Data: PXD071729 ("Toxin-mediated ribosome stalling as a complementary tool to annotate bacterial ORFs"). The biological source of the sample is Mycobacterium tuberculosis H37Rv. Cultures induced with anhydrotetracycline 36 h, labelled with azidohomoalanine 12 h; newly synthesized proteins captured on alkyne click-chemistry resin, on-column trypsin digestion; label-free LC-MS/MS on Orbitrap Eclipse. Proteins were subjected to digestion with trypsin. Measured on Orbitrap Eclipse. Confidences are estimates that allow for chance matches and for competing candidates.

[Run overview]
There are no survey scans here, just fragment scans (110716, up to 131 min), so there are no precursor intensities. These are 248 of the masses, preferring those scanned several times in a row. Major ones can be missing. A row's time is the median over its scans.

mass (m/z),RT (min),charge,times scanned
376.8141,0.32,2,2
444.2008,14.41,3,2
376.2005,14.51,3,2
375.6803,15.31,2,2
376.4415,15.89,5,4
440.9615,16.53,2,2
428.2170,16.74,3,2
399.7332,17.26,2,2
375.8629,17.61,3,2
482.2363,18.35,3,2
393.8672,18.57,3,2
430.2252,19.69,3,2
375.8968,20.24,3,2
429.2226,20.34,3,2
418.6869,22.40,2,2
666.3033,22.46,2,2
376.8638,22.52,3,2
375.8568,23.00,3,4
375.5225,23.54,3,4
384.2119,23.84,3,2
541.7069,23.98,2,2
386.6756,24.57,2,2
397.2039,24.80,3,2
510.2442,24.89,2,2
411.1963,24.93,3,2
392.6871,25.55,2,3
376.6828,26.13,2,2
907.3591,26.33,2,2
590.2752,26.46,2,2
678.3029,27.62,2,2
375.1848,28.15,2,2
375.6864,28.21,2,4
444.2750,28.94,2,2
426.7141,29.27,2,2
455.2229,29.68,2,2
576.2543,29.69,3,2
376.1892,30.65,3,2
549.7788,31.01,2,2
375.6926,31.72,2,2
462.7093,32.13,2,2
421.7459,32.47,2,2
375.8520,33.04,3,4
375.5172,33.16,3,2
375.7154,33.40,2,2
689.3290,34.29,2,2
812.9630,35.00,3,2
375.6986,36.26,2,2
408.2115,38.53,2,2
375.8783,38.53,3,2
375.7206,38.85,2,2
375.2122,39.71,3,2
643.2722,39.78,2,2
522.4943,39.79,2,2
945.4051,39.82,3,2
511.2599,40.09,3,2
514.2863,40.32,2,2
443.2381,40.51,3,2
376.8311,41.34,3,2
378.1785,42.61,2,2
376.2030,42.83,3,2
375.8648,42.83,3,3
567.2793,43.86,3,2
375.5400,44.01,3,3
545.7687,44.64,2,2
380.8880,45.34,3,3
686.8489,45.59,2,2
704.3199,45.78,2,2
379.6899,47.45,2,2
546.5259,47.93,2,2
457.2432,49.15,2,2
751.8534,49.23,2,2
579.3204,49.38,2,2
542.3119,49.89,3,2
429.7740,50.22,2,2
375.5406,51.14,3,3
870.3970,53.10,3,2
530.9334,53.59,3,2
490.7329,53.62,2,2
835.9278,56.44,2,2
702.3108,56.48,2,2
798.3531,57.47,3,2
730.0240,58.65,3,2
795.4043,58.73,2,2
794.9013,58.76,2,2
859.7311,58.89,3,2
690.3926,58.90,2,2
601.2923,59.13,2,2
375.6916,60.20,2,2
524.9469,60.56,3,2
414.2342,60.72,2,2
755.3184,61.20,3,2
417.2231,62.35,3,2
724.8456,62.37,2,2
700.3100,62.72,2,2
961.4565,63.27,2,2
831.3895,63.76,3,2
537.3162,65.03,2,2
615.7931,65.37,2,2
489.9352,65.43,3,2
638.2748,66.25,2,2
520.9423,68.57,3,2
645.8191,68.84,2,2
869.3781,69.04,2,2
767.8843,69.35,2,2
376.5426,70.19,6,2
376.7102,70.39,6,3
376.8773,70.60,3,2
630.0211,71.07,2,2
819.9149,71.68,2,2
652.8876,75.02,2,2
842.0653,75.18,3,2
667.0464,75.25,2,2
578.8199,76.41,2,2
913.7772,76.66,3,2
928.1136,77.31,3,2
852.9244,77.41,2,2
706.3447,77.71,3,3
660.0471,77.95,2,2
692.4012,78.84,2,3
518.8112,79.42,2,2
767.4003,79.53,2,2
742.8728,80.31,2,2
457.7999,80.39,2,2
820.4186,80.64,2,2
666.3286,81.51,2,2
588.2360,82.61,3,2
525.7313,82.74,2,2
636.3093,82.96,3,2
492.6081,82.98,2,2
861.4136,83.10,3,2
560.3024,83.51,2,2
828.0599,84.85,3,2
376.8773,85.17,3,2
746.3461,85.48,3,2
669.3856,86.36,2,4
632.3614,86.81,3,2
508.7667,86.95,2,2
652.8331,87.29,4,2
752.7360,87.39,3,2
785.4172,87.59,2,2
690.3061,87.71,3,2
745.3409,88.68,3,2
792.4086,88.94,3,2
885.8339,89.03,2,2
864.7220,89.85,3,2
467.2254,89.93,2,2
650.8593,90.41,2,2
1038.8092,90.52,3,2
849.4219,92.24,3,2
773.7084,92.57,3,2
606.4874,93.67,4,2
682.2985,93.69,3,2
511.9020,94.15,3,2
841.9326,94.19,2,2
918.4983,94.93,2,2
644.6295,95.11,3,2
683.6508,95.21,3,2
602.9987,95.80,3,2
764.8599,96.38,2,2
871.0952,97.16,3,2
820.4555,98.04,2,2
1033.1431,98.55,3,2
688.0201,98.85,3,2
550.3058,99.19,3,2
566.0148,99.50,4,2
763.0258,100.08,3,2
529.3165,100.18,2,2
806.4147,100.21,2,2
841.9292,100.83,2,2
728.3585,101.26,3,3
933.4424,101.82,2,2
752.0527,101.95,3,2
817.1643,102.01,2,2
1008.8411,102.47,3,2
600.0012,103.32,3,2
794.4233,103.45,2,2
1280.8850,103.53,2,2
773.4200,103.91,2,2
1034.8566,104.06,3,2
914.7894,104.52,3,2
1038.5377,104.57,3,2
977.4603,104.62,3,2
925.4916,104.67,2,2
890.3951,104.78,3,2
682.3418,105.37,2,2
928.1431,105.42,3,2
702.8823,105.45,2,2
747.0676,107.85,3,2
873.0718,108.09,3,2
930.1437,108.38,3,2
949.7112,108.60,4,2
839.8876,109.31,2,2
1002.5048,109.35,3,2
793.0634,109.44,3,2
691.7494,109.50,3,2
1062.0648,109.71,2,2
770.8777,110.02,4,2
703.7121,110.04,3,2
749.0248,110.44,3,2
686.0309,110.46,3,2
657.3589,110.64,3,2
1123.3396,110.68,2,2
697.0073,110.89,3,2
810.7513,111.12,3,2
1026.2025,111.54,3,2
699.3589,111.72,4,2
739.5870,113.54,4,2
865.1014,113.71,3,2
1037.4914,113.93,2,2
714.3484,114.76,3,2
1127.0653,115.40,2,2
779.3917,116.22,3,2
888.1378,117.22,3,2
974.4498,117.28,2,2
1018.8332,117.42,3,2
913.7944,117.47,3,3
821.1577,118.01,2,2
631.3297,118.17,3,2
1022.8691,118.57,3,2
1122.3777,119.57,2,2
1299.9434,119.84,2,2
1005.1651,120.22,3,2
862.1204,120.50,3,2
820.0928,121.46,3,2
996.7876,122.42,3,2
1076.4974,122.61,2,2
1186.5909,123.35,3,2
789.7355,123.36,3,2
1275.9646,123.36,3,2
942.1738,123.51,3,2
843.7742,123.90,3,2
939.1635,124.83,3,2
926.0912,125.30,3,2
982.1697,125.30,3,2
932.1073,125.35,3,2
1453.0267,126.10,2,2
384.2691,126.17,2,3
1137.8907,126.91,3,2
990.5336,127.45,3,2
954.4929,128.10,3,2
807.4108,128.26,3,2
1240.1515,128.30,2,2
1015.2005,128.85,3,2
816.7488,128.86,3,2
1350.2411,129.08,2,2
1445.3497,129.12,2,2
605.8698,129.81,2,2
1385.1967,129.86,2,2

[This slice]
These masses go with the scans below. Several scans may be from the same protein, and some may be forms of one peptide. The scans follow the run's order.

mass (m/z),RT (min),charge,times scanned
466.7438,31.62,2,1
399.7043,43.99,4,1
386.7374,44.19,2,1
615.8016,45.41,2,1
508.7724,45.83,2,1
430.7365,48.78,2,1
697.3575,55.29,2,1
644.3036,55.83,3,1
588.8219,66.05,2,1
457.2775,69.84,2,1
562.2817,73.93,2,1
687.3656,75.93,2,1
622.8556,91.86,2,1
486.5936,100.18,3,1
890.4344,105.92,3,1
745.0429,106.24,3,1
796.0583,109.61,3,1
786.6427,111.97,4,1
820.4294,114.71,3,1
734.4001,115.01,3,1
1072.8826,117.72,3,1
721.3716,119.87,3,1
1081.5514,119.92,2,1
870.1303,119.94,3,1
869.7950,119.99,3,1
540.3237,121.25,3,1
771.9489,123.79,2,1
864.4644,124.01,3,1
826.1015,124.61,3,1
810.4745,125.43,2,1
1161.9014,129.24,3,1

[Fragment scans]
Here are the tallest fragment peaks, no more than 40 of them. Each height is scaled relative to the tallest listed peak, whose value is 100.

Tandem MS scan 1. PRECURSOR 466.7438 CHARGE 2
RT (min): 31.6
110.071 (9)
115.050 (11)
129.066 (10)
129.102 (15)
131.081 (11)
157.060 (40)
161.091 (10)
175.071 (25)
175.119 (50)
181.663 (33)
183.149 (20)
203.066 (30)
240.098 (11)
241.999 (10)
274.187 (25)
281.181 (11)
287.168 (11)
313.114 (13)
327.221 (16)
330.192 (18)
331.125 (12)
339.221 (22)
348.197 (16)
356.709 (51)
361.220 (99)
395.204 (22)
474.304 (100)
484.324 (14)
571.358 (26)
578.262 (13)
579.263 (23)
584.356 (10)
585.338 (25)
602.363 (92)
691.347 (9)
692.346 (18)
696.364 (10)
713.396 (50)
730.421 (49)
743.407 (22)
Best candidate: SDQQLSVR
Estimated probability: 99%
Other contenders: none found
Protein: Nucleotide-binding protein Rv1421 (Rv1421, P9WFQ3)
Ions assigned: 175.07 -> a2 | 175.12 -> y1 | 203.07 -> b2 | 274.19 -> y2 | 313.11 -> b3-H2O | 331.13 -> b3 | 356.71 -> y6-H2O^2 | 361.22 -> y3 | 474.30 -> y4 | 584.36 -> y5-H2O | 585.34 -> y5-NH3 | 602.36 -> y5 | 713.40 -> y6-NH3 | 730.42 -> y6

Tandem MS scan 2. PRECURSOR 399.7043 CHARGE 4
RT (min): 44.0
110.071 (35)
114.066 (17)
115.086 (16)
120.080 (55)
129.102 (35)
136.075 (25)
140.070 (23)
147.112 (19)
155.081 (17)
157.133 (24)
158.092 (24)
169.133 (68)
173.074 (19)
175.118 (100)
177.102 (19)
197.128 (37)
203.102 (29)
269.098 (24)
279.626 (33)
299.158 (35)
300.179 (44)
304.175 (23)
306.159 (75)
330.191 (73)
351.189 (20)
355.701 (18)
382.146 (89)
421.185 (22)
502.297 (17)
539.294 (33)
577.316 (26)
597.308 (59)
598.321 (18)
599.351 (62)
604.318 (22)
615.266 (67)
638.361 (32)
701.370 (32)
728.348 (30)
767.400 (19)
Best candidate: TEDARPVVIGHDMR
Estimated probability: 90%
Other contenders: none found
Protein: Probable phosphomannomutase PmmA (PMM) (Phosphomannose mutase) (pmmA, O86374)
Ions assigned: 110.07 -> imm. H | 158.09 -> y1-NH3 | 175.12 -> y1 | 203.10 -> a2 | 279.63 -> y4^2 | 306.16 -> y2 | 421.19 -> y3 | 615.27 -> y5 | 728.35 -> y6

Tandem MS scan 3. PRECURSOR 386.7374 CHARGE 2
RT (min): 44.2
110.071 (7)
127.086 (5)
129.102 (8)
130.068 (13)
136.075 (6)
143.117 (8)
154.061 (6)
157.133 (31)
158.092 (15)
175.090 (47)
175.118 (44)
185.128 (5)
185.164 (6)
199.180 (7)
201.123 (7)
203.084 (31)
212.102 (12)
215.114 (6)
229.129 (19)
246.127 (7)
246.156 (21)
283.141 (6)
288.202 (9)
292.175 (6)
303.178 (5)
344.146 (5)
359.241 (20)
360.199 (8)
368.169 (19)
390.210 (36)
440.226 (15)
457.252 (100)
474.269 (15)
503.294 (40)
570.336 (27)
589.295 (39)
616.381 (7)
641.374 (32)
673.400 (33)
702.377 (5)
Best candidate: VGIISAGR
Estimated probability: 99%
Other contenders: none found
Protein: Conserved hypothetical alanine and leucine rich protein (Rv3603c, O06279)
Ions assigned: 129.10 -> a2 | 158.09 -> y1-NH3 | 175.12 -> y1 | 215.11 -> y2-NH3 | 303.18 -> y3 | 390.21 -> y4 | 503.29 -> y5 | 616.38 -> y6 | 673.40 -> y7
Further peaks fit a co-eluting peptide: MALPNAR/2 at m/z 386.71, with 203.08 -> b2 | 246.16 -> y2 | 360.20 -> y3 | 457.25 -> y4 | 570.34 -> y5 | 641.37 -> y6

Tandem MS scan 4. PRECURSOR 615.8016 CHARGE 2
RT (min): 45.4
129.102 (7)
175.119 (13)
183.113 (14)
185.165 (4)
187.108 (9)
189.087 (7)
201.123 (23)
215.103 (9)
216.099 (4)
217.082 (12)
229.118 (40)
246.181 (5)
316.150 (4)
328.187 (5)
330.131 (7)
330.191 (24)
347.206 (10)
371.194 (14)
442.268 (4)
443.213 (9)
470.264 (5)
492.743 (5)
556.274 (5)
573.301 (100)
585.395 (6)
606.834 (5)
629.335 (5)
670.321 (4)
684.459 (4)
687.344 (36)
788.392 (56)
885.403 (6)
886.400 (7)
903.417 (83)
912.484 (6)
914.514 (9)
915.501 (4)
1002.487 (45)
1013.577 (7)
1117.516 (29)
Best candidate: LDVDTNPETAR
Estimated probability: 99%
Other contenders: none found
Protein: Thioredoxin (trxA, P9WG67)
Ions assigned: 175.12 -> y1 | 187.11 -> internal DV-CO | 189.09 -> internal DT-CO | 201.12 -> a2 | 215.10 -> internal DV | 216.10 -> internal TN | 217.08 -> internal DT | 229.12 -> b2 | 316.15 -> internal VDT | 328.19 -> b3 | 330.13 -> internal DVD | 347.21 -> y3 | 443.21 -> b4 | 492.74 -> y9-H2O^2 | 556.27 -> y5-NH3 | 573.30 -> y5 | 670.32 -> y6-NH3 | 687.34 -> y6 | 788.39 -> y7 | 885.40 -> y8-H2O | 886.40 -> y8-NH3 | 903.42 -> y8 | 1002.49 -> y9 | 1117.52 -> y10

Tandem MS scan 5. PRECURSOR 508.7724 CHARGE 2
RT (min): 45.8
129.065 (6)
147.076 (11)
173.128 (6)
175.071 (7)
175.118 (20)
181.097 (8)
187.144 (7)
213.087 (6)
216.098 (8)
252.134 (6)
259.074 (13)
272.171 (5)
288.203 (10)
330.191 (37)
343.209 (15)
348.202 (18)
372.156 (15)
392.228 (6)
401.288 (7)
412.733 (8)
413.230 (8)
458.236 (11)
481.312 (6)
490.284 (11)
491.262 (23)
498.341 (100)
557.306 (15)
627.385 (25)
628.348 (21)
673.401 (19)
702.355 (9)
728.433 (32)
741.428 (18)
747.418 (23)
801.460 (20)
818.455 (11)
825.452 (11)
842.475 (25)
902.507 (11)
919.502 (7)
Best candidate: SSNTEPLLR
Estimated probability: 99%
Other contenders: none found
Protein: Probable phosphomannomutase PmmA (PMM) (Phosphomannose mutase) (pmmA, O86374)
Ions assigned: 147.08 -> a2 | 175.07 -> b2 | 175.12 -> y1 | 216.10 -> internal NT | 288.20 -> y2 | 372.16 -> b4-H2O | 401.29 -> y3 | 412.73 -> y7-H2O^2 | 413.23 -> y7-NH3^2 | 481.31 -> y4-NH3 | 498.34 -> y4 | 627.39 -> y5 | 728.43 -> y6 | 825.45 -> y7-NH3 | 842.48 -> y7

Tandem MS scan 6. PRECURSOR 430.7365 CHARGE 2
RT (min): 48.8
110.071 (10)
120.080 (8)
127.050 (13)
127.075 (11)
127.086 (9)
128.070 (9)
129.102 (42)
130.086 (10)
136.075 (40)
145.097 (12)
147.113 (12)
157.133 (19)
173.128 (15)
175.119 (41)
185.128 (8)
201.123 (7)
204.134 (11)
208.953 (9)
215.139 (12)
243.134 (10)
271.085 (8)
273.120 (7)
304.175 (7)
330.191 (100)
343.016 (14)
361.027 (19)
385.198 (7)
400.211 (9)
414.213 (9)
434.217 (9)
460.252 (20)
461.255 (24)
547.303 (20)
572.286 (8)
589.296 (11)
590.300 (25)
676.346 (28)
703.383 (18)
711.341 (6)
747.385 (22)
Best candidate: LAELMQR
Estimated probability: 99%
Other contenders: none found
Protein: Probable diacyglycerol O-acyltransferase Tgs4 (tgs4, P9WKC3) (or a close relative)
Ions assigned: 157.13 -> a2 | 175.12 -> y1 | 185.13 -> b2 | 434.22 -> y3 | 547.30 -> y4 | 676.35 -> y5 | 747.39 -> y6

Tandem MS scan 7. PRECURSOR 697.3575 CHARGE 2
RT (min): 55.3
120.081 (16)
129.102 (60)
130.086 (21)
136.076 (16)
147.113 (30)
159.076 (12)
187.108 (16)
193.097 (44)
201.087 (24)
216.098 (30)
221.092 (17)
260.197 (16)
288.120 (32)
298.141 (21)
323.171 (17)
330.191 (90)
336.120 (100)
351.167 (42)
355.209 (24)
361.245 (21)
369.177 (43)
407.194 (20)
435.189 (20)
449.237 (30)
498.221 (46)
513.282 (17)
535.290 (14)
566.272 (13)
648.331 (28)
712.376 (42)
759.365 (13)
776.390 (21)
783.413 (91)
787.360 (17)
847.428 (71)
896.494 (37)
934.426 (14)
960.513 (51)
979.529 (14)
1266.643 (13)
Best candidate: (pyro)-QVSAEIAAQSAHAK
Estimated probability: 99%
Other contenders: none found
Protein: Probable phosphomannomutase PmmA (PMM) (Phosphomannose mutase) (pmmA, O86374)
Ions assigned: 129.10 -> y1-H2O | 130.09 -> y1-NH3 | 147.11 -> y1 | 193.10 -> b2-H2O | 288.12 -> internal SAE | 298.14 -> b3 | 351.17 -> b4-H2O | 355.21 -> y3 | 369.18 -> b4 | 498.22 -> b5 | 513.28 -> y5 | 712.38 -> y7 | 783.41 -> y8 | 896.49 -> y9

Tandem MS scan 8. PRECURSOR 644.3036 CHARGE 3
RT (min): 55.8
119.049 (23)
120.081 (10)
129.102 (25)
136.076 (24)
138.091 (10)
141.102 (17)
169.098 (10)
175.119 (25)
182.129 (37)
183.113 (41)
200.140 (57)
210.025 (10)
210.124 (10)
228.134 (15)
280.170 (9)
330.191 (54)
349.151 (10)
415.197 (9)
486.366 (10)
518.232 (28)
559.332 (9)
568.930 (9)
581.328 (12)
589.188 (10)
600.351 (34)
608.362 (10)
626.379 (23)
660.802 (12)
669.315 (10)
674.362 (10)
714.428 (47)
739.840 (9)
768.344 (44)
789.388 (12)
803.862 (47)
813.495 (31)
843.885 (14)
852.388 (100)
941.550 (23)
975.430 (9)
Best candidate: QVPAGSAGIDMDDDERVR
Estimated probability: 99%
Other contenders: none found
Protein: DoxX family protein (Rv3005c, I6YAV3)
Ions assigned: 141.10 -> internal PA-CO | 169.10 -> internal PA | 175.12 -> y1 | 200.14 -> a2 | 210.12 -> b2-H2O | 228.13 -> b2 | 280.17 -> y4^2 | 518.23 -> y8^2 | 559.33 -> y4 | 660.80 -> y11^2 | 674.36 -> y5 | 739.84 -> y13^2 | 768.34 -> y14^2 | 789.39 -> y6 | 803.86 -> y15^2 | 843.89 -> y16-NH3^2 | 852.39 -> y16^2

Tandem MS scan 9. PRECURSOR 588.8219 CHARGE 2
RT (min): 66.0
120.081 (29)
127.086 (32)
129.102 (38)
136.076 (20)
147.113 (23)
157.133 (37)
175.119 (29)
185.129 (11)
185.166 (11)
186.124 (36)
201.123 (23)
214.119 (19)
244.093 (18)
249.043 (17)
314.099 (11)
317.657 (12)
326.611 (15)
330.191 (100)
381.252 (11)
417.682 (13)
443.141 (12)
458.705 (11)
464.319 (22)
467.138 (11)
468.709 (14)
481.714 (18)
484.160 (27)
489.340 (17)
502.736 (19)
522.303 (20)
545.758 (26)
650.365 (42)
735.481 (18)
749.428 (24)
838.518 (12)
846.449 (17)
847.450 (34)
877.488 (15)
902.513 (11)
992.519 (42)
Best candidate: ALDQVQLAYR
Estimated probability: 99%
Other contenders: none found
Protein: Heme uptake protein MmpL11 (mmpL11, P9WJT9)
Ions assigned: 136.08 -> imm. Y | 157.13 -> a2 | 175.12 -> y1 | 185.13 -> b2 | 522.30 -> y4 | 650.37 -> y5 | 749.43 -> y6 | 877.49 -> y7 | 992.52 -> y8

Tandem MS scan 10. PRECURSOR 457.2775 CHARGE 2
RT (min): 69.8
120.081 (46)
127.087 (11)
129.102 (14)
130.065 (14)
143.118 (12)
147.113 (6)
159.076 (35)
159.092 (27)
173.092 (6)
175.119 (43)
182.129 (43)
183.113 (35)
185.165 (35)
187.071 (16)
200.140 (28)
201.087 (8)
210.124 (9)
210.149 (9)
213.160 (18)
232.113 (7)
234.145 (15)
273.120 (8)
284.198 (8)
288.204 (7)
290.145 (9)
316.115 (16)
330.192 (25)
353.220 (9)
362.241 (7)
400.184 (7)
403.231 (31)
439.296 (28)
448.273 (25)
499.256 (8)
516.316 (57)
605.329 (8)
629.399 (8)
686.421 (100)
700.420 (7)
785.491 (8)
Best candidate: QVGLLLDR
Estimated probability: 99%
Other contenders: none found
Protein: Zinc metalloprotease (pepO_2, A0A655AJF8)
Ions assigned: 175.12 -> y1 | 200.14 -> a2 | 210.12 -> b2-H2O | 273.12 -> y2-NH3 | 284.20 -> internal GLL | 290.15 -> y2 | 403.23 -> y3 | 448.27 -> parent-H2O^2 | 516.32 -> y4 | 629.40 -> y5 | 686.42 -> y6 | 785.49 -> y7

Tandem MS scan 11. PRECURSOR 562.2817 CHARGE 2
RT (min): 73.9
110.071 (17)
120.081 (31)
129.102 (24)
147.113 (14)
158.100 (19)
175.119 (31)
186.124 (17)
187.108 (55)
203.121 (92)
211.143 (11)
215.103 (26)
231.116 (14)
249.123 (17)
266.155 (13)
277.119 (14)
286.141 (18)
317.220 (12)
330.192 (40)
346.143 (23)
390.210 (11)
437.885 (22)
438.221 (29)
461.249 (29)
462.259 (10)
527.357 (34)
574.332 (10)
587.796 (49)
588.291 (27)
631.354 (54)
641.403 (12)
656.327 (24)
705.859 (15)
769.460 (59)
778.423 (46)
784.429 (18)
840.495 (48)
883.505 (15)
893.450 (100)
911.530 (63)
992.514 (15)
Best candidate: MVDFGLAAGSR
Estimated probability: 99%
Other contenders: none found
Protein: Nucleotide-binding protein Rv1421 (Rv1421, P9WFQ3)
Ions assigned: 120.08 -> imm. F | 175.12 -> y1 | 187.11 -> internal VD-CO | 203.12 -> a2 | 215.10 -> internal VD | 231.12 -> b2 | 346.14 -> b3 | 390.21 -> y4 | 438.22 -> y9-H2O^2 | 461.25 -> y5 | 574.33 -> y6 | 631.35 -> y7 | 778.42 -> y8 | 893.45 -> y9 | 992.51 -> y10

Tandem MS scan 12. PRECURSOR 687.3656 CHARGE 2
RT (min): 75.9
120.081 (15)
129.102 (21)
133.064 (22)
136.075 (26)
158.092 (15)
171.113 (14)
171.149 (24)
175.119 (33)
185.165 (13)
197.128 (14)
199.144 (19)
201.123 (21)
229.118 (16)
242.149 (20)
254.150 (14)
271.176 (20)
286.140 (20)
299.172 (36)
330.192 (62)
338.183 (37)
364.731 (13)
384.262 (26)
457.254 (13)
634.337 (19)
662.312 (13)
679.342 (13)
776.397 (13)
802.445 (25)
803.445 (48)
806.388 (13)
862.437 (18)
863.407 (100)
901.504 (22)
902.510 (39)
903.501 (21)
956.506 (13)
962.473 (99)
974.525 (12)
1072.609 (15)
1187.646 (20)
Best candidate: IGAGIVGGDLVSC(cam)R
Estimated probability: 99%
Other contenders: none found
Protein: Thiamine-monophosphate kinase (thiL, P9WG71)
Ions assigned: 158.09 -> y1-NH3 | 171.11 -> b2 | 175.12 -> y1 | 242.15 -> b3 | 271.18 -> a4 | 286.14 -> internal GDL | 299.17 -> b4 | 634.34 -> y5 | 806.39 -> y7 | 863.41 -> y8 | 962.47 -> y9

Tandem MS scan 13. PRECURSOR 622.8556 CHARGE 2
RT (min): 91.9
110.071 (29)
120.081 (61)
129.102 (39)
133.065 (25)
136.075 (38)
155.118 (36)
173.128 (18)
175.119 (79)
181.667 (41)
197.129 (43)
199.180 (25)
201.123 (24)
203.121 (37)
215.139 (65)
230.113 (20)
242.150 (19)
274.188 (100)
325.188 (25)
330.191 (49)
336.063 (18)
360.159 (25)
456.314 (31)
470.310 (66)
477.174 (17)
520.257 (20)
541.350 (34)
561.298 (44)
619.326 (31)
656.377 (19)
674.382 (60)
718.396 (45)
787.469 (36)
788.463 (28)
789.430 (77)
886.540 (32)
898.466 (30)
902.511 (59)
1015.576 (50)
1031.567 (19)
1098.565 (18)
Best candidate: ITQLAVVMDVR
Estimated probability: 99%
Other contenders: none found
Protein: Nucleotide-binding protein Rv1421 (Rv1421, P9WFQ3)
Ions assigned: 175.12 -> y1 | 197.13 -> b2-H2O | 215.14 -> b2 | 274.19 -> y2 | 325.19 -> b3-H2O | 520.26 -> y4 | 619.33 -> y5 | 718.40 -> y6 | 789.43 -> y7 | 902.51 -> y8

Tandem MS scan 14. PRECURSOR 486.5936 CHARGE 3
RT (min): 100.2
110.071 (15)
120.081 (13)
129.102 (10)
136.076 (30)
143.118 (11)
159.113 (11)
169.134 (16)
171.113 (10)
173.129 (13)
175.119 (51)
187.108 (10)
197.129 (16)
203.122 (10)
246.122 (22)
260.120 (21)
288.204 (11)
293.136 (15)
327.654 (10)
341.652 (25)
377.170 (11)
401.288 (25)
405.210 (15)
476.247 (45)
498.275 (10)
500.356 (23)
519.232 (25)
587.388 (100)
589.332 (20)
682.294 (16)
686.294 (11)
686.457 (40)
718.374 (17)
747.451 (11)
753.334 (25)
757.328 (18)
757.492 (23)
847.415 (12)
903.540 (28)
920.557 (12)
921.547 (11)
Best candidate: MVAPVLEEIATER
Estimated probability: 99%
Other contenders: none found
Protein: Thioredoxin (trxA, P9WG67)
Ions assigned: 175.12 -> y1 | 203.12 -> a2 | 405.21 -> y3 | 476.25 -> y4 | 498.28 -> b5 | 589.33 -> y5 | 718.37 -> y6 | 847.42 -> y7

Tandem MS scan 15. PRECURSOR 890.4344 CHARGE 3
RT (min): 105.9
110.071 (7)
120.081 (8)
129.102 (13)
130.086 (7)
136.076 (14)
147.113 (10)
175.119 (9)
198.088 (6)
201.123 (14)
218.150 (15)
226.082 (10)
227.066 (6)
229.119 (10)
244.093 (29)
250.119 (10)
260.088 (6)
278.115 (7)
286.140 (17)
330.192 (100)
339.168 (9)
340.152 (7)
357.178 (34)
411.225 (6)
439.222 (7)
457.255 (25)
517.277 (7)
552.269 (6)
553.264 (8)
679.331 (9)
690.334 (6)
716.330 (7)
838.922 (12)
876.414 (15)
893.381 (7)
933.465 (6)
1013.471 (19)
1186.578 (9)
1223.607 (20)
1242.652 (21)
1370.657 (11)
Best candidate: QDLVNYAGVSGDLNPIHWDDEIAK
Estimated probability: 90%
Other contenders: none found
Protein: (3R)-hydroxyacyl-ACP dehydratase subunit HadB (hadB, I6WYY7)
Ions assigned: 110.07 -> imm. H | 129.10 -> y1-H2O | 130.09 -> y1-NH3 | 136.08 -> imm. Y | 147.11 -> y1 | 201.12 -> y2-NH3 | 218.15 -> y2 | 226.08 -> b2-H2O | 227.07 -> b2-NH3 | 229.12 -> internal DL | 244.09 -> b2 | 250.12 -> internal NY-CO | 260.09 -> internal SGD | 278.12 -> internal NY | 286.14 -> internal GDL | 339.17 -> b3-H2O | 340.15 -> b3-NH3 | 357.18 -> b3 | 439.22 -> b4-NH3 | 553.26 -> b5-NH3 | 690.33 -> y6 | 716.33 -> b6-NH3 | 876.41 -> y7 | 933.47 -> y17^2 | 1013.47 -> y8 | 1223.61 -> y10

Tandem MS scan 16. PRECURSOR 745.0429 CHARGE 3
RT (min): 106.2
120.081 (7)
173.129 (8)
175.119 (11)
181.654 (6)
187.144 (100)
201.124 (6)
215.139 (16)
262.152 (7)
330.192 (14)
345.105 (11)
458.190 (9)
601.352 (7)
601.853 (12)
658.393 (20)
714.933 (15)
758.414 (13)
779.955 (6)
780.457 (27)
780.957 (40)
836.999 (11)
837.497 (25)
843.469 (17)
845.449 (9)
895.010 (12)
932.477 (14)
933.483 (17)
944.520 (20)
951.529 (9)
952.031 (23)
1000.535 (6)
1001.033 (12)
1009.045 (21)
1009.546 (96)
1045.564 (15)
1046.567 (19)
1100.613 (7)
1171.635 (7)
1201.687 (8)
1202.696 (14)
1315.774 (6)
Best candidate: DSSPSLADAFAAGVTGQGLDVVR
Estimated probability: 90%
Other contenders: none found
Protein: Probable phosphomannomutase PmmA (PMM) (Phosphomannose mutase) (pmmA, O86374)
Ions assigned: 120.08 -> imm. F | 175.12 -> y1 | 658.39 -> y6 | 843.47 -> y8 | 944.52 -> y9 | 1100.61 -> y11 | 1171.64 -> y12

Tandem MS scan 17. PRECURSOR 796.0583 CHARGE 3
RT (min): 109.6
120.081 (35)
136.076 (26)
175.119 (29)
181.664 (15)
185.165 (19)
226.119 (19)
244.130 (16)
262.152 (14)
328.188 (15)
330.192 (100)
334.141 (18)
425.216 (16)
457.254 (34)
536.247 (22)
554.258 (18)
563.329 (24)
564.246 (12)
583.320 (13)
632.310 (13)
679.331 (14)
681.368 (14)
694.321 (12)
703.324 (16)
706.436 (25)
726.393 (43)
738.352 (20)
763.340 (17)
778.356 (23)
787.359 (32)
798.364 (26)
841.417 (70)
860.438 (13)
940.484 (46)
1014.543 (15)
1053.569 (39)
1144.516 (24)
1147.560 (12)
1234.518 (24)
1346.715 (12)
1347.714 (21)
Best candidate: YDGTPGTIADQDVLVDYGAFLR
Estimated probability: 90%
Other contenders: none found
Protein: Probable phosphomannomutase PmmA (PMM) (Phosphomannose mutase) (pmmA, O86374)
Ions assigned: 120.08 -> imm. F | 136.08 -> imm. Y | 175.12 -> y1 | 328.19 -> internal DVL | 563.33 -> y5 | 726.39 -> y6 | 787.36 -> b8-H2O | 841.42 -> y7 | 940.48 -> y8 | 1053.57 -> y9 | 1234.52 -> b12

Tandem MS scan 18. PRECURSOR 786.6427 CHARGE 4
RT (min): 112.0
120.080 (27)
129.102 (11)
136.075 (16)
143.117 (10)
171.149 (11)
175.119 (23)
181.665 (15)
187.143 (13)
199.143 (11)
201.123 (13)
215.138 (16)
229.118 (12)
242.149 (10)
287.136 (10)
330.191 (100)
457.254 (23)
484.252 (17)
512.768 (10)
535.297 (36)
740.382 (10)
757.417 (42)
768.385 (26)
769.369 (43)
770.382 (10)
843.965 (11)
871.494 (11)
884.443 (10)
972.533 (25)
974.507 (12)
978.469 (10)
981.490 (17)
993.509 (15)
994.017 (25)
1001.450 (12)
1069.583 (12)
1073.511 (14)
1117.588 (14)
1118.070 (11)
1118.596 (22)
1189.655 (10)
Best candidate: TANMQSYLDASPVTHISADAPPFFVLHGR as its M+1 isotope
Estimated probability: 60%
Other contenders: none found
Protein: Probable carboxylic ester hydrolase LipM (lipM, Q50681), if the peptide is right
Ions assigned: 120.08 -> imm. F | 136.08 -> imm. Y | 175.12 -> y1 | 287.14 -> b3 | 535.30 -> y9^2 | 972.53 -> y8 | 1069.58 -> y9 | 1117.59 -> y21^2

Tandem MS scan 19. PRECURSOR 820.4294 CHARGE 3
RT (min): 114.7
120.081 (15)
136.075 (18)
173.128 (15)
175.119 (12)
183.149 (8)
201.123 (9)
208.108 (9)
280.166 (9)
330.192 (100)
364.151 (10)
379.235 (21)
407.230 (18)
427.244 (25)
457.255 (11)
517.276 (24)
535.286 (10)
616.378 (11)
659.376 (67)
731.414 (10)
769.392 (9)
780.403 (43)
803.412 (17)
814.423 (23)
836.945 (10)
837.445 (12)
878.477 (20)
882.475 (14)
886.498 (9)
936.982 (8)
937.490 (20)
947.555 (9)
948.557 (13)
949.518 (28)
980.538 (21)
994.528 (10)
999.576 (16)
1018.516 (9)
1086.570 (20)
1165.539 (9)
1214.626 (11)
Best candidate: QPVVYAELPFTQHAFDLLGSAR
Estimated probability: 99%
Other contenders: none found
Protein: Probable carboxylic ester hydrolase LipM (lipM, Q50681)
Ions assigned: 120.08 -> imm. F | 136.08 -> imm. Y | 175.12 -> y1 | 208.11 -> b2-H2O | 364.15 -> internal YAE | 407.23 -> b4-NH3 | 616.38 -> y6 | 769.39 -> b7-H2O | 780.40 -> y14^2 | 814.42 -> parent-H2O^3 | 836.95 -> y15^2 | 837.45 -> y15^2+i | 878.48 -> y8 | 882.48 -> b8-H2O | 936.98 -> y17^2 | 949.52 -> y9 | 1018.52 -> y18^2 | 1086.57 -> y10 | 1214.63 -> y11

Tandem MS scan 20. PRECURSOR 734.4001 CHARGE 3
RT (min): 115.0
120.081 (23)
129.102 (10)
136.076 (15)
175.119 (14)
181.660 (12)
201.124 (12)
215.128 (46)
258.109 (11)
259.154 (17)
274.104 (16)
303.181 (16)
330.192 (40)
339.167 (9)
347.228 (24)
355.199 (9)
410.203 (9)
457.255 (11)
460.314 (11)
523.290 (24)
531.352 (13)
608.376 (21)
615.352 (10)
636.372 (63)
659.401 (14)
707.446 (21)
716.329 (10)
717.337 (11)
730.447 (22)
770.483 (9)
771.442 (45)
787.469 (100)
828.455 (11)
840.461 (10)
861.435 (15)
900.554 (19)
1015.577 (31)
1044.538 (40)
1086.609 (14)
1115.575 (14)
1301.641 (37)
Best candidate: LPSGLFGVSADAADLGAQALSLK
Estimated probability: 98%
Other contenders: none found
Protein: Probable diacyglycerol O-acyltransferase Tgs4 (tgs4, P9WKC3)
Ions assigned: 120.08 -> imm. F | 129.10 -> y1-H2O | 201.12 -> internal LS | 258.11 -> internal ADA | 274.10 -> internal SAD | 347.23 -> y3 | 355.20 -> b4 | 460.31 -> y4 | 531.35 -> y5 | 615.35 -> b6 | 730.45 -> y7 | 771.44 -> b8 | 787.47 -> y8 | 840.46 -> b9-H2O | 900.55 -> y9 | 1015.58 -> y10 | 1044.54 -> b11 | 1086.61 -> y11 | 1115.58 -> b12 | 1301.64 -> b14

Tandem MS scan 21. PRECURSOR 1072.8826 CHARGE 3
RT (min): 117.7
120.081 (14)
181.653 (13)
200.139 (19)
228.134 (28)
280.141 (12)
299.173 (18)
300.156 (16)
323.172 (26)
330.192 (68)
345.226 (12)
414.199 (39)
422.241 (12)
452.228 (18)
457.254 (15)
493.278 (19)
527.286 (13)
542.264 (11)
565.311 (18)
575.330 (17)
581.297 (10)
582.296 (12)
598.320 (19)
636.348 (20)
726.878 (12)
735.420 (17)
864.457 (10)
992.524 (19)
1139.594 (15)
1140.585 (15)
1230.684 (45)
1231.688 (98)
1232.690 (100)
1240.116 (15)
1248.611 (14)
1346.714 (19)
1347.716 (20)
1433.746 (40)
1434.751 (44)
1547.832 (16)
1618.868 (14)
Best candidate: AAHTAIAVEQFLAEVYATQHAGSEPGPAVAIP
Estimated probability: 90%
Other contenders: none found
Protein: Probable carboxylic ester hydrolase LipM (lipM, Q50681)
Ions assigned: 120.08 -> imm. F | 280.14 -> b3 | 300.16 -> internal AVE | 323.17 -> internal PGPA | 422.24 -> internal PGPAV | 452.23 -> b5 | 493.28 -> internal PGPAVA | 565.31 -> b6 | 636.35 -> b7 | 726.88 -> b14^2 | 735.42 -> b8 | 864.46 -> b9 | 992.52 -> b10 | 1139.59 -> b11 | 1140.59 -> b22^2 | 1240.12 -> b24-NH3^2 | 1248.61 -> b24^2 | 1434.75 -> b14-H2O
Further peaks fit a co-eluting peptide: NLADIAISDPAAFTALVDVAR/2 at m/z 1072.08, with 228.13 -> b2 | 299.17 -> b3 | 345.23 -> y3 | 414.20 -> b4 | 527.29 -> b5 | 598.32 -> b6 | 1230.68 -> y12

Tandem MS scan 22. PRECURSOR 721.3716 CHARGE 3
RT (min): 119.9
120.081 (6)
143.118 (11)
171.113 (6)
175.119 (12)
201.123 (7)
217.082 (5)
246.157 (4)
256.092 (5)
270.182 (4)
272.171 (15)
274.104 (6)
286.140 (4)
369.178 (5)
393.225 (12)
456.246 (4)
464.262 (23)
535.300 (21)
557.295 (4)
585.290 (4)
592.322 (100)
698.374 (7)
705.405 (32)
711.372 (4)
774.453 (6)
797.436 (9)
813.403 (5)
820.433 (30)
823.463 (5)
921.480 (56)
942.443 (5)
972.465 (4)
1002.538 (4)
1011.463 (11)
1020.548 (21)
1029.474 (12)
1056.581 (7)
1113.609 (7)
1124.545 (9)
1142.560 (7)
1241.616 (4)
Best candidate: GLVGEEIDESLVTDLGAAFAR
Estimated probability: 99%
Other contenders: none found
Protein: Probable phosphomannomutase PmmA (PMM) (Phosphomannose mutase) (pmmA, O86374)
Ions assigned: 120.08 -> imm. F | 143.12 -> a2 | 171.11 -> b2 | 175.12 -> y1 | 201.12 -> internal SL | 217.08 -> internal ES | 246.16 -> y2 | 270.18 -> b3 | 286.14 -> internal VGE | 393.23 -> y3 | 456.25 -> b5 | 464.26 -> y4 | 535.30 -> y5 | 557.30 -> a6 | 585.29 -> b6 | 592.32 -> y6 | 698.37 -> b7 | 705.41 -> y7 | 813.40 -> b8 | 820.43 -> y8 | 921.48 -> y9 | 942.44 -> b9 | 1002.54 -> y10-H2O | 1011.46 -> b10-H2O | 1020.55 -> y10 | 1029.47 -> b10 | 1124.55 -> b11-H2O | 1142.56 -> b11

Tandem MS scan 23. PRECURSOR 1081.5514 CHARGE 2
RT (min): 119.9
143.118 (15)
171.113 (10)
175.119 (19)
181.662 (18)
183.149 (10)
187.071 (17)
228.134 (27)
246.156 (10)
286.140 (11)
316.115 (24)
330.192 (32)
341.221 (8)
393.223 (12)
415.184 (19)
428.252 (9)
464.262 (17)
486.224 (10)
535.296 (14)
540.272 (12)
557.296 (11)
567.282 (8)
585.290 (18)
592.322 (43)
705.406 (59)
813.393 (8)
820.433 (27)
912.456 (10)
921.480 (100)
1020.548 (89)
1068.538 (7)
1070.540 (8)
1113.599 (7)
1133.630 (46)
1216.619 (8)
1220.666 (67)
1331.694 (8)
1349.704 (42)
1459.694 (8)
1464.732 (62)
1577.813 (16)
Same neutral mass as scan 22, in a different charge state and at about the same time. The peaks in common include scan 22's y3, y4, y5, y6, y7, y8, y9 and y10.
Best candidate: GLVGEEIDESLVTDLGAAFAR
Estimated probability: 99%
Other contenders: none found
Protein: Probable phosphomannomutase PmmA (PMM) (Phosphomannose mutase) (pmmA, O86374)
Ions assigned: 143.12 -> a2 | 171.11 -> b2 | 175.12 -> y1 | 187.07 -> internal GE | 246.16 -> y2 | 286.14 -> internal VGE | 316.12 -> internal GEE | 393.22 -> y3 | 415.18 -> internal VGEE | 464.26 -> y4 | 535.30 -> y5 | 557.30 -> a6 | 567.28 -> b6-H2O | 585.29 -> b6 | 592.32 -> y6 | 705.41 -> y7 | 813.39 -> b8 | 820.43 -> y8 | 921.48 -> y9 | 1020.55 -> y10 | 1133.63 -> y11 | 1220.67 -> y12 | 1331.69 -> y13-H2O | 1349.70 -> y13 | 1464.73 -> y14 | 1577.81 -> y15

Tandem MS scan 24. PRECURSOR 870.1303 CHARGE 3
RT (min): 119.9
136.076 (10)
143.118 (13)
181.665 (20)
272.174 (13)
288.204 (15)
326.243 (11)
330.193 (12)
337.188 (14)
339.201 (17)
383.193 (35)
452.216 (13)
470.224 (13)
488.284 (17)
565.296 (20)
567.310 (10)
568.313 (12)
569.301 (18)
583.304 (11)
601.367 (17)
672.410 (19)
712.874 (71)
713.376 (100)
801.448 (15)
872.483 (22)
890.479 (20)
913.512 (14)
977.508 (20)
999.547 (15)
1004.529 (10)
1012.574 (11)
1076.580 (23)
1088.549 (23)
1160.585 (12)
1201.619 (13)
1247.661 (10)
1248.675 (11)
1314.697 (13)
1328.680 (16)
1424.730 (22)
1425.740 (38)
Best candidate: IGVTAQDLTAYLDGIVSPSASLM(ox)IR as its M+1 isotope
Estimated probability: 60%
Other contenders: none found
Protein: Zinc metalloprotease (pepO_2, A0A655AJF8), if the peptide is right
Ions assigned: 136.08 -> imm. Y | 143.12 -> a2 | 288.20 -> y2 | 890.48 -> y8 | 913.51 -> y9-CH4SO | 977.51 -> y9 | 1076.58 -> y10 | 1247.66 -> y24^2

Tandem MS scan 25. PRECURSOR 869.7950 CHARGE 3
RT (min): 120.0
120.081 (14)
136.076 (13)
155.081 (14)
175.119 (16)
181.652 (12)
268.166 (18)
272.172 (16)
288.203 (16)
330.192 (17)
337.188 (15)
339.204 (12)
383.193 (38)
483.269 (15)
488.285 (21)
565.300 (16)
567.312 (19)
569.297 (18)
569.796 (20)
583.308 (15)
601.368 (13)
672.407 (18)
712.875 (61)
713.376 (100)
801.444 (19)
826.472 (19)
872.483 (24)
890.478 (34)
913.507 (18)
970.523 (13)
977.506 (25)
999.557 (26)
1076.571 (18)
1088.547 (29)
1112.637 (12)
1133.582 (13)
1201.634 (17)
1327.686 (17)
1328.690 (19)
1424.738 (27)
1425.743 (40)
Best candidate: IGVTAQDLTAYLDGIVSPSASLM(ox)IR
Estimated probability: 90%
Other contenders: none found
Protein: Zinc metalloprotease (pepO_2, A0A655AJF8)
Ions assigned: 136.08 -> imm. Y | 175.12 -> y1 | 288.20 -> y2 | 826.47 -> y8-CH4SO | 890.48 -> y8 | 913.51 -> y9-CH4SO | 970.52 -> b10 | 977.51 -> y9 | 1076.57 -> y10 | 1133.58 -> b11
Further peaks fit a co-eluting peptide: AVPAGILDTLTDTGAAPGLDSLPPAASEAEALAELR/4 at m/z 869.20, with 268.17 -> b3 | 339.20 -> b4 | 488.29 -> y4 | 601.37 -> y5 | 672.41 -> y6 | 801.44 -> y7 | 872.48 -> y8 | 1327.69 -> y13 | 1424.74 -> y14

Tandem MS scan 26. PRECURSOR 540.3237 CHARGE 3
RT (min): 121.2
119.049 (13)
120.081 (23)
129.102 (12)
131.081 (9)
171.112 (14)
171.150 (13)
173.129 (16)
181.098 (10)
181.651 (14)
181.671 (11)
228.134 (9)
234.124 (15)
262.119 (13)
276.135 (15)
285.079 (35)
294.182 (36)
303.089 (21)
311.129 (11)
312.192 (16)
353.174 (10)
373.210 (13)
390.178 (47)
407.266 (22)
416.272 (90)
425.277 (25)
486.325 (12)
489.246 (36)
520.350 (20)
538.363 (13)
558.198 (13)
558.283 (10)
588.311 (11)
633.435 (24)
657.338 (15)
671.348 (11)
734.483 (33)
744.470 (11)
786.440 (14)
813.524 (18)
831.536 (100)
Best candidate: NFQVVSIPTLILFK
Estimated probability: 99%
Other contenders: none found
Protein: Thioredoxin (trxA, P9WG67)
Ions assigned: 120.08 -> imm. F | 129.10 -> y1-H2O | 228.13 -> internal QV | 234.12 -> a2 | 262.12 -> b2 | 276.14 -> internal FQ | 294.18 -> y2 | 312.19 -> internal IPT | 390.18 -> b3 | 407.27 -> y3 | 416.27 -> y7^2 | 425.28 -> internal IPTL | 489.25 -> b4 | 520.35 -> y4 | 538.36 -> internal PTLIL | 588.31 -> b5 | 633.44 -> y5 | 657.34 -> b6-H2O | 734.48 -> y6 | 813.52 -> y7-H2O | 831.54 -> y7

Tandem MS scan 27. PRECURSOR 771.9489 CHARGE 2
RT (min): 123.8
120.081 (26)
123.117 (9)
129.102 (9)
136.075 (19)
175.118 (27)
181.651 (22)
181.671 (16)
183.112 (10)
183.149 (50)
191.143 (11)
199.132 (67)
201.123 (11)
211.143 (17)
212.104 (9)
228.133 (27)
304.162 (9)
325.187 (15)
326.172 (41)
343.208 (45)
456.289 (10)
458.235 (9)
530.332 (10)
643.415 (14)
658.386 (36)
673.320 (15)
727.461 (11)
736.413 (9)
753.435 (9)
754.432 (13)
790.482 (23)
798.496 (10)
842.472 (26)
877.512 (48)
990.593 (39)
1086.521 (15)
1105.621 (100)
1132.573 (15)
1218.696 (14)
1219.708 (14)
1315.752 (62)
Best candidate: INPIDLSFLLLER
Estimated probability: 99%
Other contenders: none found
Protein: Probable diacyglycerol O-acyltransferase Tgs4 (tgs4, P9WKC3)
Ions assigned: 120.08 -> imm. F | 175.12 -> y1 | 183.11 -> internal LS-H2O | 183.15 -> internal PI-CO | 201.12 -> internal LS | 211.14 -> internal PI | 212.10 -> internal NP | 228.13 -> b2 | 304.16 -> y2 | 325.19 -> b3 | 326.17 -> internal PID | 530.33 -> y4 | 643.42 -> y5 | 658.39 -> y11^2 | 790.48 -> y6 | 877.51 -> y7 | 990.59 -> y8 | 1105.62 -> y9 | 1218.70 -> y10 | 1219.71 -> y10+i | 1315.75 -> y11

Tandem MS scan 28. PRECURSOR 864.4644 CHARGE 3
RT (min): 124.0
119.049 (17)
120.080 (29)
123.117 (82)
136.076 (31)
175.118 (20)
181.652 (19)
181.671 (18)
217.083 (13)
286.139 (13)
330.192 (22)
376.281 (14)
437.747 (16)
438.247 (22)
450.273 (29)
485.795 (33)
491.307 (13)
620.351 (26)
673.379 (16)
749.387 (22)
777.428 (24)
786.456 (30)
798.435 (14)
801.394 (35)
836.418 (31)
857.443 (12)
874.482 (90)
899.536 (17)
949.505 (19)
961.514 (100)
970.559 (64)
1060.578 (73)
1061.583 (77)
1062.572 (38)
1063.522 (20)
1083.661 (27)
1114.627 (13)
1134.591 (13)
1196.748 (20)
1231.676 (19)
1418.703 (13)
Against scan 25, the neutral mass is about 15.99 Da lighter. The peaks in common include that scan's y1. Moved by the same mass: that scan's y8 to 874.48, y9 to 961.51, y10 to 1060.58.
Best candidate: IGVTAQDLTAYLDGIVSPSASLMIR
Estimated probability: 90%
Other contenders: none found
Protein: Zinc metalloprotease (pepO_2, A0A655AJF8)
Ions assigned: 136.08 -> imm. Y | 175.12 -> y1 | 286.14 -> internal LDG | 437.75 -> y8^2 | 777.43 -> y7 | 798.44 -> b8 | 874.48 -> y8 | 961.51 -> y9 | 1060.58 -> y10 | 1061.58 -> y10+i | 1418.70 -> b14

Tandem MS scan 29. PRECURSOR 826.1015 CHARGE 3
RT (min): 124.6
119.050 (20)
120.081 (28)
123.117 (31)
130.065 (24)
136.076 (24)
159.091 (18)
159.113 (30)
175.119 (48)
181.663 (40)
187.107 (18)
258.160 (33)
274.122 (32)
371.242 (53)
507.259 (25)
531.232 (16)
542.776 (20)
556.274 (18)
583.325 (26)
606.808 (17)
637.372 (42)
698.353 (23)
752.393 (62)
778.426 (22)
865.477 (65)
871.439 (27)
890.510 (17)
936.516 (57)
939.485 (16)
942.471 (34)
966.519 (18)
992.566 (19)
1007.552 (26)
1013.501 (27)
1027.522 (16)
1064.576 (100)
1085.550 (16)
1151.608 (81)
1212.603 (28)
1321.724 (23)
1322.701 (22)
Best candidate: AAMLGGDLAAAAAAGLSGAALDTFTLR
Estimated probability: 99%
Other contenders: none found
Protein: DNA ligase B (ligB, P9WNV5)
Ions assigned: 120.08 -> imm. F | 175.12 -> y1 | 274.12 -> b3 | 371.24 -> y3-H2O | 637.37 -> y5 | 752.39 -> y6 | 865.48 -> y7 | 871.44 -> b10 | 936.52 -> y8 | 942.47 -> b11 | 1007.55 -> y9 | 1013.50 -> b12 | 1064.58 -> y10 | 1151.61 -> y11 | 1212.60 -> b15 | 1321.72 -> y13

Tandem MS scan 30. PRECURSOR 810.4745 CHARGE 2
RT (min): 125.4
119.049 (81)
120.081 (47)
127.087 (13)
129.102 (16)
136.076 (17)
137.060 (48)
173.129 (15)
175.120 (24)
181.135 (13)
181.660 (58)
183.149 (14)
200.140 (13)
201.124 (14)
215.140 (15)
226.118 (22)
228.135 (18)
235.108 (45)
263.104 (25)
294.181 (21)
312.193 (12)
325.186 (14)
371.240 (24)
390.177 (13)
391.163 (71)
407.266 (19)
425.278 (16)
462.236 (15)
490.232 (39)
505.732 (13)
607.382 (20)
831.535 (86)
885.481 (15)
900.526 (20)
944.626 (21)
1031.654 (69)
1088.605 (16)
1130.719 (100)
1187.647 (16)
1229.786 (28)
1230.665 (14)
Against scan 26, the neutral mass is about 0.99 Da heavier. The peaks in common include scan 26's y2, y3 and y7. Shifted by that mass: scan 26's b2 to 263.10, b3 to 391.16, b4 to 490.23.
Best candidate: N(deam)FQVVSIPTLILFK
Estimated probability: 98%
Other contenders: none found
Protein: Thioredoxin (trxA, P9WG67)
Ions assigned: 120.08 -> imm. F | 129.10 -> y1-H2O | 173.13 -> internal SI-CO | 200.14 -> internal QV-CO | 201.12 -> internal SI | 215.14 -> internal TL | 228.14 -> internal QV | 235.11 -> a2 | 263.10 -> b2 | 294.18 -> y2 | 312.19 -> internal IPT | 391.16 -> b3 | 407.27 -> y3 | 425.28 -> internal IPTL | 462.24 -> a4 | 490.23 -> b4 | 831.54 -> y7 | 944.63 -> y8 | 1031.65 -> y9 | 1130.72 -> y10 | 1229.79 -> y11

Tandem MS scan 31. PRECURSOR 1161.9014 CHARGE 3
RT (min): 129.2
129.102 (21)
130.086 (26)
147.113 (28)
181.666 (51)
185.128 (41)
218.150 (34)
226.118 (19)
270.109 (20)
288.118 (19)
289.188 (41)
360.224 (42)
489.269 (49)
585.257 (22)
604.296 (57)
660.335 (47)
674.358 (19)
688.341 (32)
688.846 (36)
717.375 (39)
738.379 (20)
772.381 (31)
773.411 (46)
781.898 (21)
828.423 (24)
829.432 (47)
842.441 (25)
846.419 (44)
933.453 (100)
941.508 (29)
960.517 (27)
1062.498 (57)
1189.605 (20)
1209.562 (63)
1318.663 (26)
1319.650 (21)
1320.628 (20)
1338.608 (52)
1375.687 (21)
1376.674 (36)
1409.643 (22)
Best candidate: IAVDGGFLSVTEEGVSILAESAEFESEIDEAAAK
Estimated probability: 99%
Other contenders: none found
Protein: ATP synthase epsilon chain (atpC, P9WPV1)
Ions assigned: 129.10 -> y1-H2O | 130.09 -> y1-NH3 | 147.11 -> y1 | 185.13 -> b2 | 218.15 -> y2 | 270.11 -> internal AES-H2O | 288.12 -> internal AES | 289.19 -> y3 | 360.22 -> y4 | 489.27 -> y5 | 604.30 -> y6 | 660.34 -> b7 | 717.38 -> y7 | 773.41 -> b8 | 842.44 -> b9-H2O | 846.42 -> y8 | 933.45 -> y9 | 941.51 -> b10-H2O | 1062.50 -> y10 | 1189.61 -> b12 | 1209.56 -> y11 | 1318.66 -> b13 | 1338.61 -> y12 | 1375.69 -> b14 | 1409.64 -> y13

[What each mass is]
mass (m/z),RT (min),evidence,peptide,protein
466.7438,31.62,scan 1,SDQQLSVR,Rv1421
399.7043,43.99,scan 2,TEDARPVVIGHDMR,pmmA
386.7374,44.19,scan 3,VGIISAGR,Conserved hypothetical alanine and leucine rich protein (O06279)
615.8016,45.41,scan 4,LDVDTNPETAR,trxA
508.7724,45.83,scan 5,SSNTEPLLR,pmmA
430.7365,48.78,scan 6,LAELMQR,tgs4 (or a close relative)
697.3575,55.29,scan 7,(pyro)-QVSAEIAAQSAHAK,pmmA
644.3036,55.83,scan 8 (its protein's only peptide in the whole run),QVPAGSAGIDMDDDERVR,DoxX family protein (I6YAV3) (rests on one peptide)
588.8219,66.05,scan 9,ALDQVQLAYR,mmpL11
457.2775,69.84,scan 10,QVGLLLDR,Zinc metalloprotease (A0A655AJF8)
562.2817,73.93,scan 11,MVDFGLAAGSR,Rv1421
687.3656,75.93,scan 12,IGAGIVGGDLVSC(cam)R,thiL
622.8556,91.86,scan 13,ITQLAVVMDVR,Rv1421
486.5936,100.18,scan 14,MVAPVLEEIATER,trxA
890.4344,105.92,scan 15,QDLVNYAGVSGDLNPIHWDDEIAK,hadB
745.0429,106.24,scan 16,DSSPSLADAFAAGVTGQGLDVVR,pmmA
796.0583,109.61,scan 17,YDGTPGTIADQDVLVDYGAFLR,pmmA
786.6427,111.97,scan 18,TANMQSYLDASPVTHISADAPPFFVLHGR as its M+1 isotope (uncertain),"lipM, if the peptide is right"
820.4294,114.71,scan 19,QPVVYAELPFTQHAFDLLGSAR,lipM
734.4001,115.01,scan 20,LPSGLFGVSADAADLGAQALSLK,tgs4
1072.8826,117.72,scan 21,AAHTAIAVEQFLAEVYATQHAGSEPGPAVAIP,lipM
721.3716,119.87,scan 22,GLVGEEIDESLVTDLGAAFAR,pmmA
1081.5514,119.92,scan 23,GLVGEEIDESLVTDLGAAFAR,pmmA
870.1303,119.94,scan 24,IGVTAQDLTAYLDGIVSPSASLM(ox)IR as its M+1 isotope (uncertain),"Zinc metalloprotease (A0A655AJF8), if the peptide is right"
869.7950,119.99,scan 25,IGVTAQDLTAYLDGIVSPSASLM(ox)IR,Zinc metalloprotease (A0A655AJF8)
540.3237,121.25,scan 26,NFQVVSIPTLILFK,trxA
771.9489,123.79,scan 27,INPIDLSFLLLER,tgs4
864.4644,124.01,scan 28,IGVTAQDLTAYLDGIVSPSASLMIR,Zinc metalloprotease (A0A655AJF8)
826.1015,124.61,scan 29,AAMLGGDLAAAAAAGLSGAALDTFTLR,ligB
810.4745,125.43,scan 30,N(deam)FQVVSIPTLILFK,trxA
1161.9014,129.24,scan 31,IAVDGGFLSVTEEGVSILAESAEFESEIDEAAAK,atpC

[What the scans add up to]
- Scans 1, 11 and 13: 3 peptides of Nucleotide-binding protein Rv1421 (Rv1421, P9WFQ3). These scans cover residues 56-77 and 285-292 of its 301 residues.
- Scans 2, 5, 7, 16, 17, 22 and 23: 6 peptides of Probable phosphomannomutase PmmA (PMM) (Phosphomannose mutase) (pmmA, O86374). These scans cover residues 19-39, 43-79, 144-165, 424-432 and 449-462 of its 465 residues.
- Scans 4, 14, 26 and 30: 3 peptides of Thioredoxin (trxA, P9WG67). These scans cover residues 42-54 and 63-87 of its 116 residues.
- Scans 6, 20 and 27: 3 peptides of Probable diacyglycerol O-acyltransferase Tgs4 (tgs4, P9WKC3). These scans cover residues 4-16, 200-222 and 446-452 of its 474 residues. 1 of the peptides could also come from a close relative.
- Scans 10, 25 and 28: 2 peptides of Zinc metalloprotease (pepO_2, A0A655AJF8). These scans cover residues 494-501 and 513-537 of its 556 residues. Scan 24 may belong here too.
- Scans 19 and 21: 2 peptides of Probable carboxylic ester hydrolase LipM (lipM, Q50681). These scans cover residues 378-431 of its 431 residues. Scan 18 may belong here too.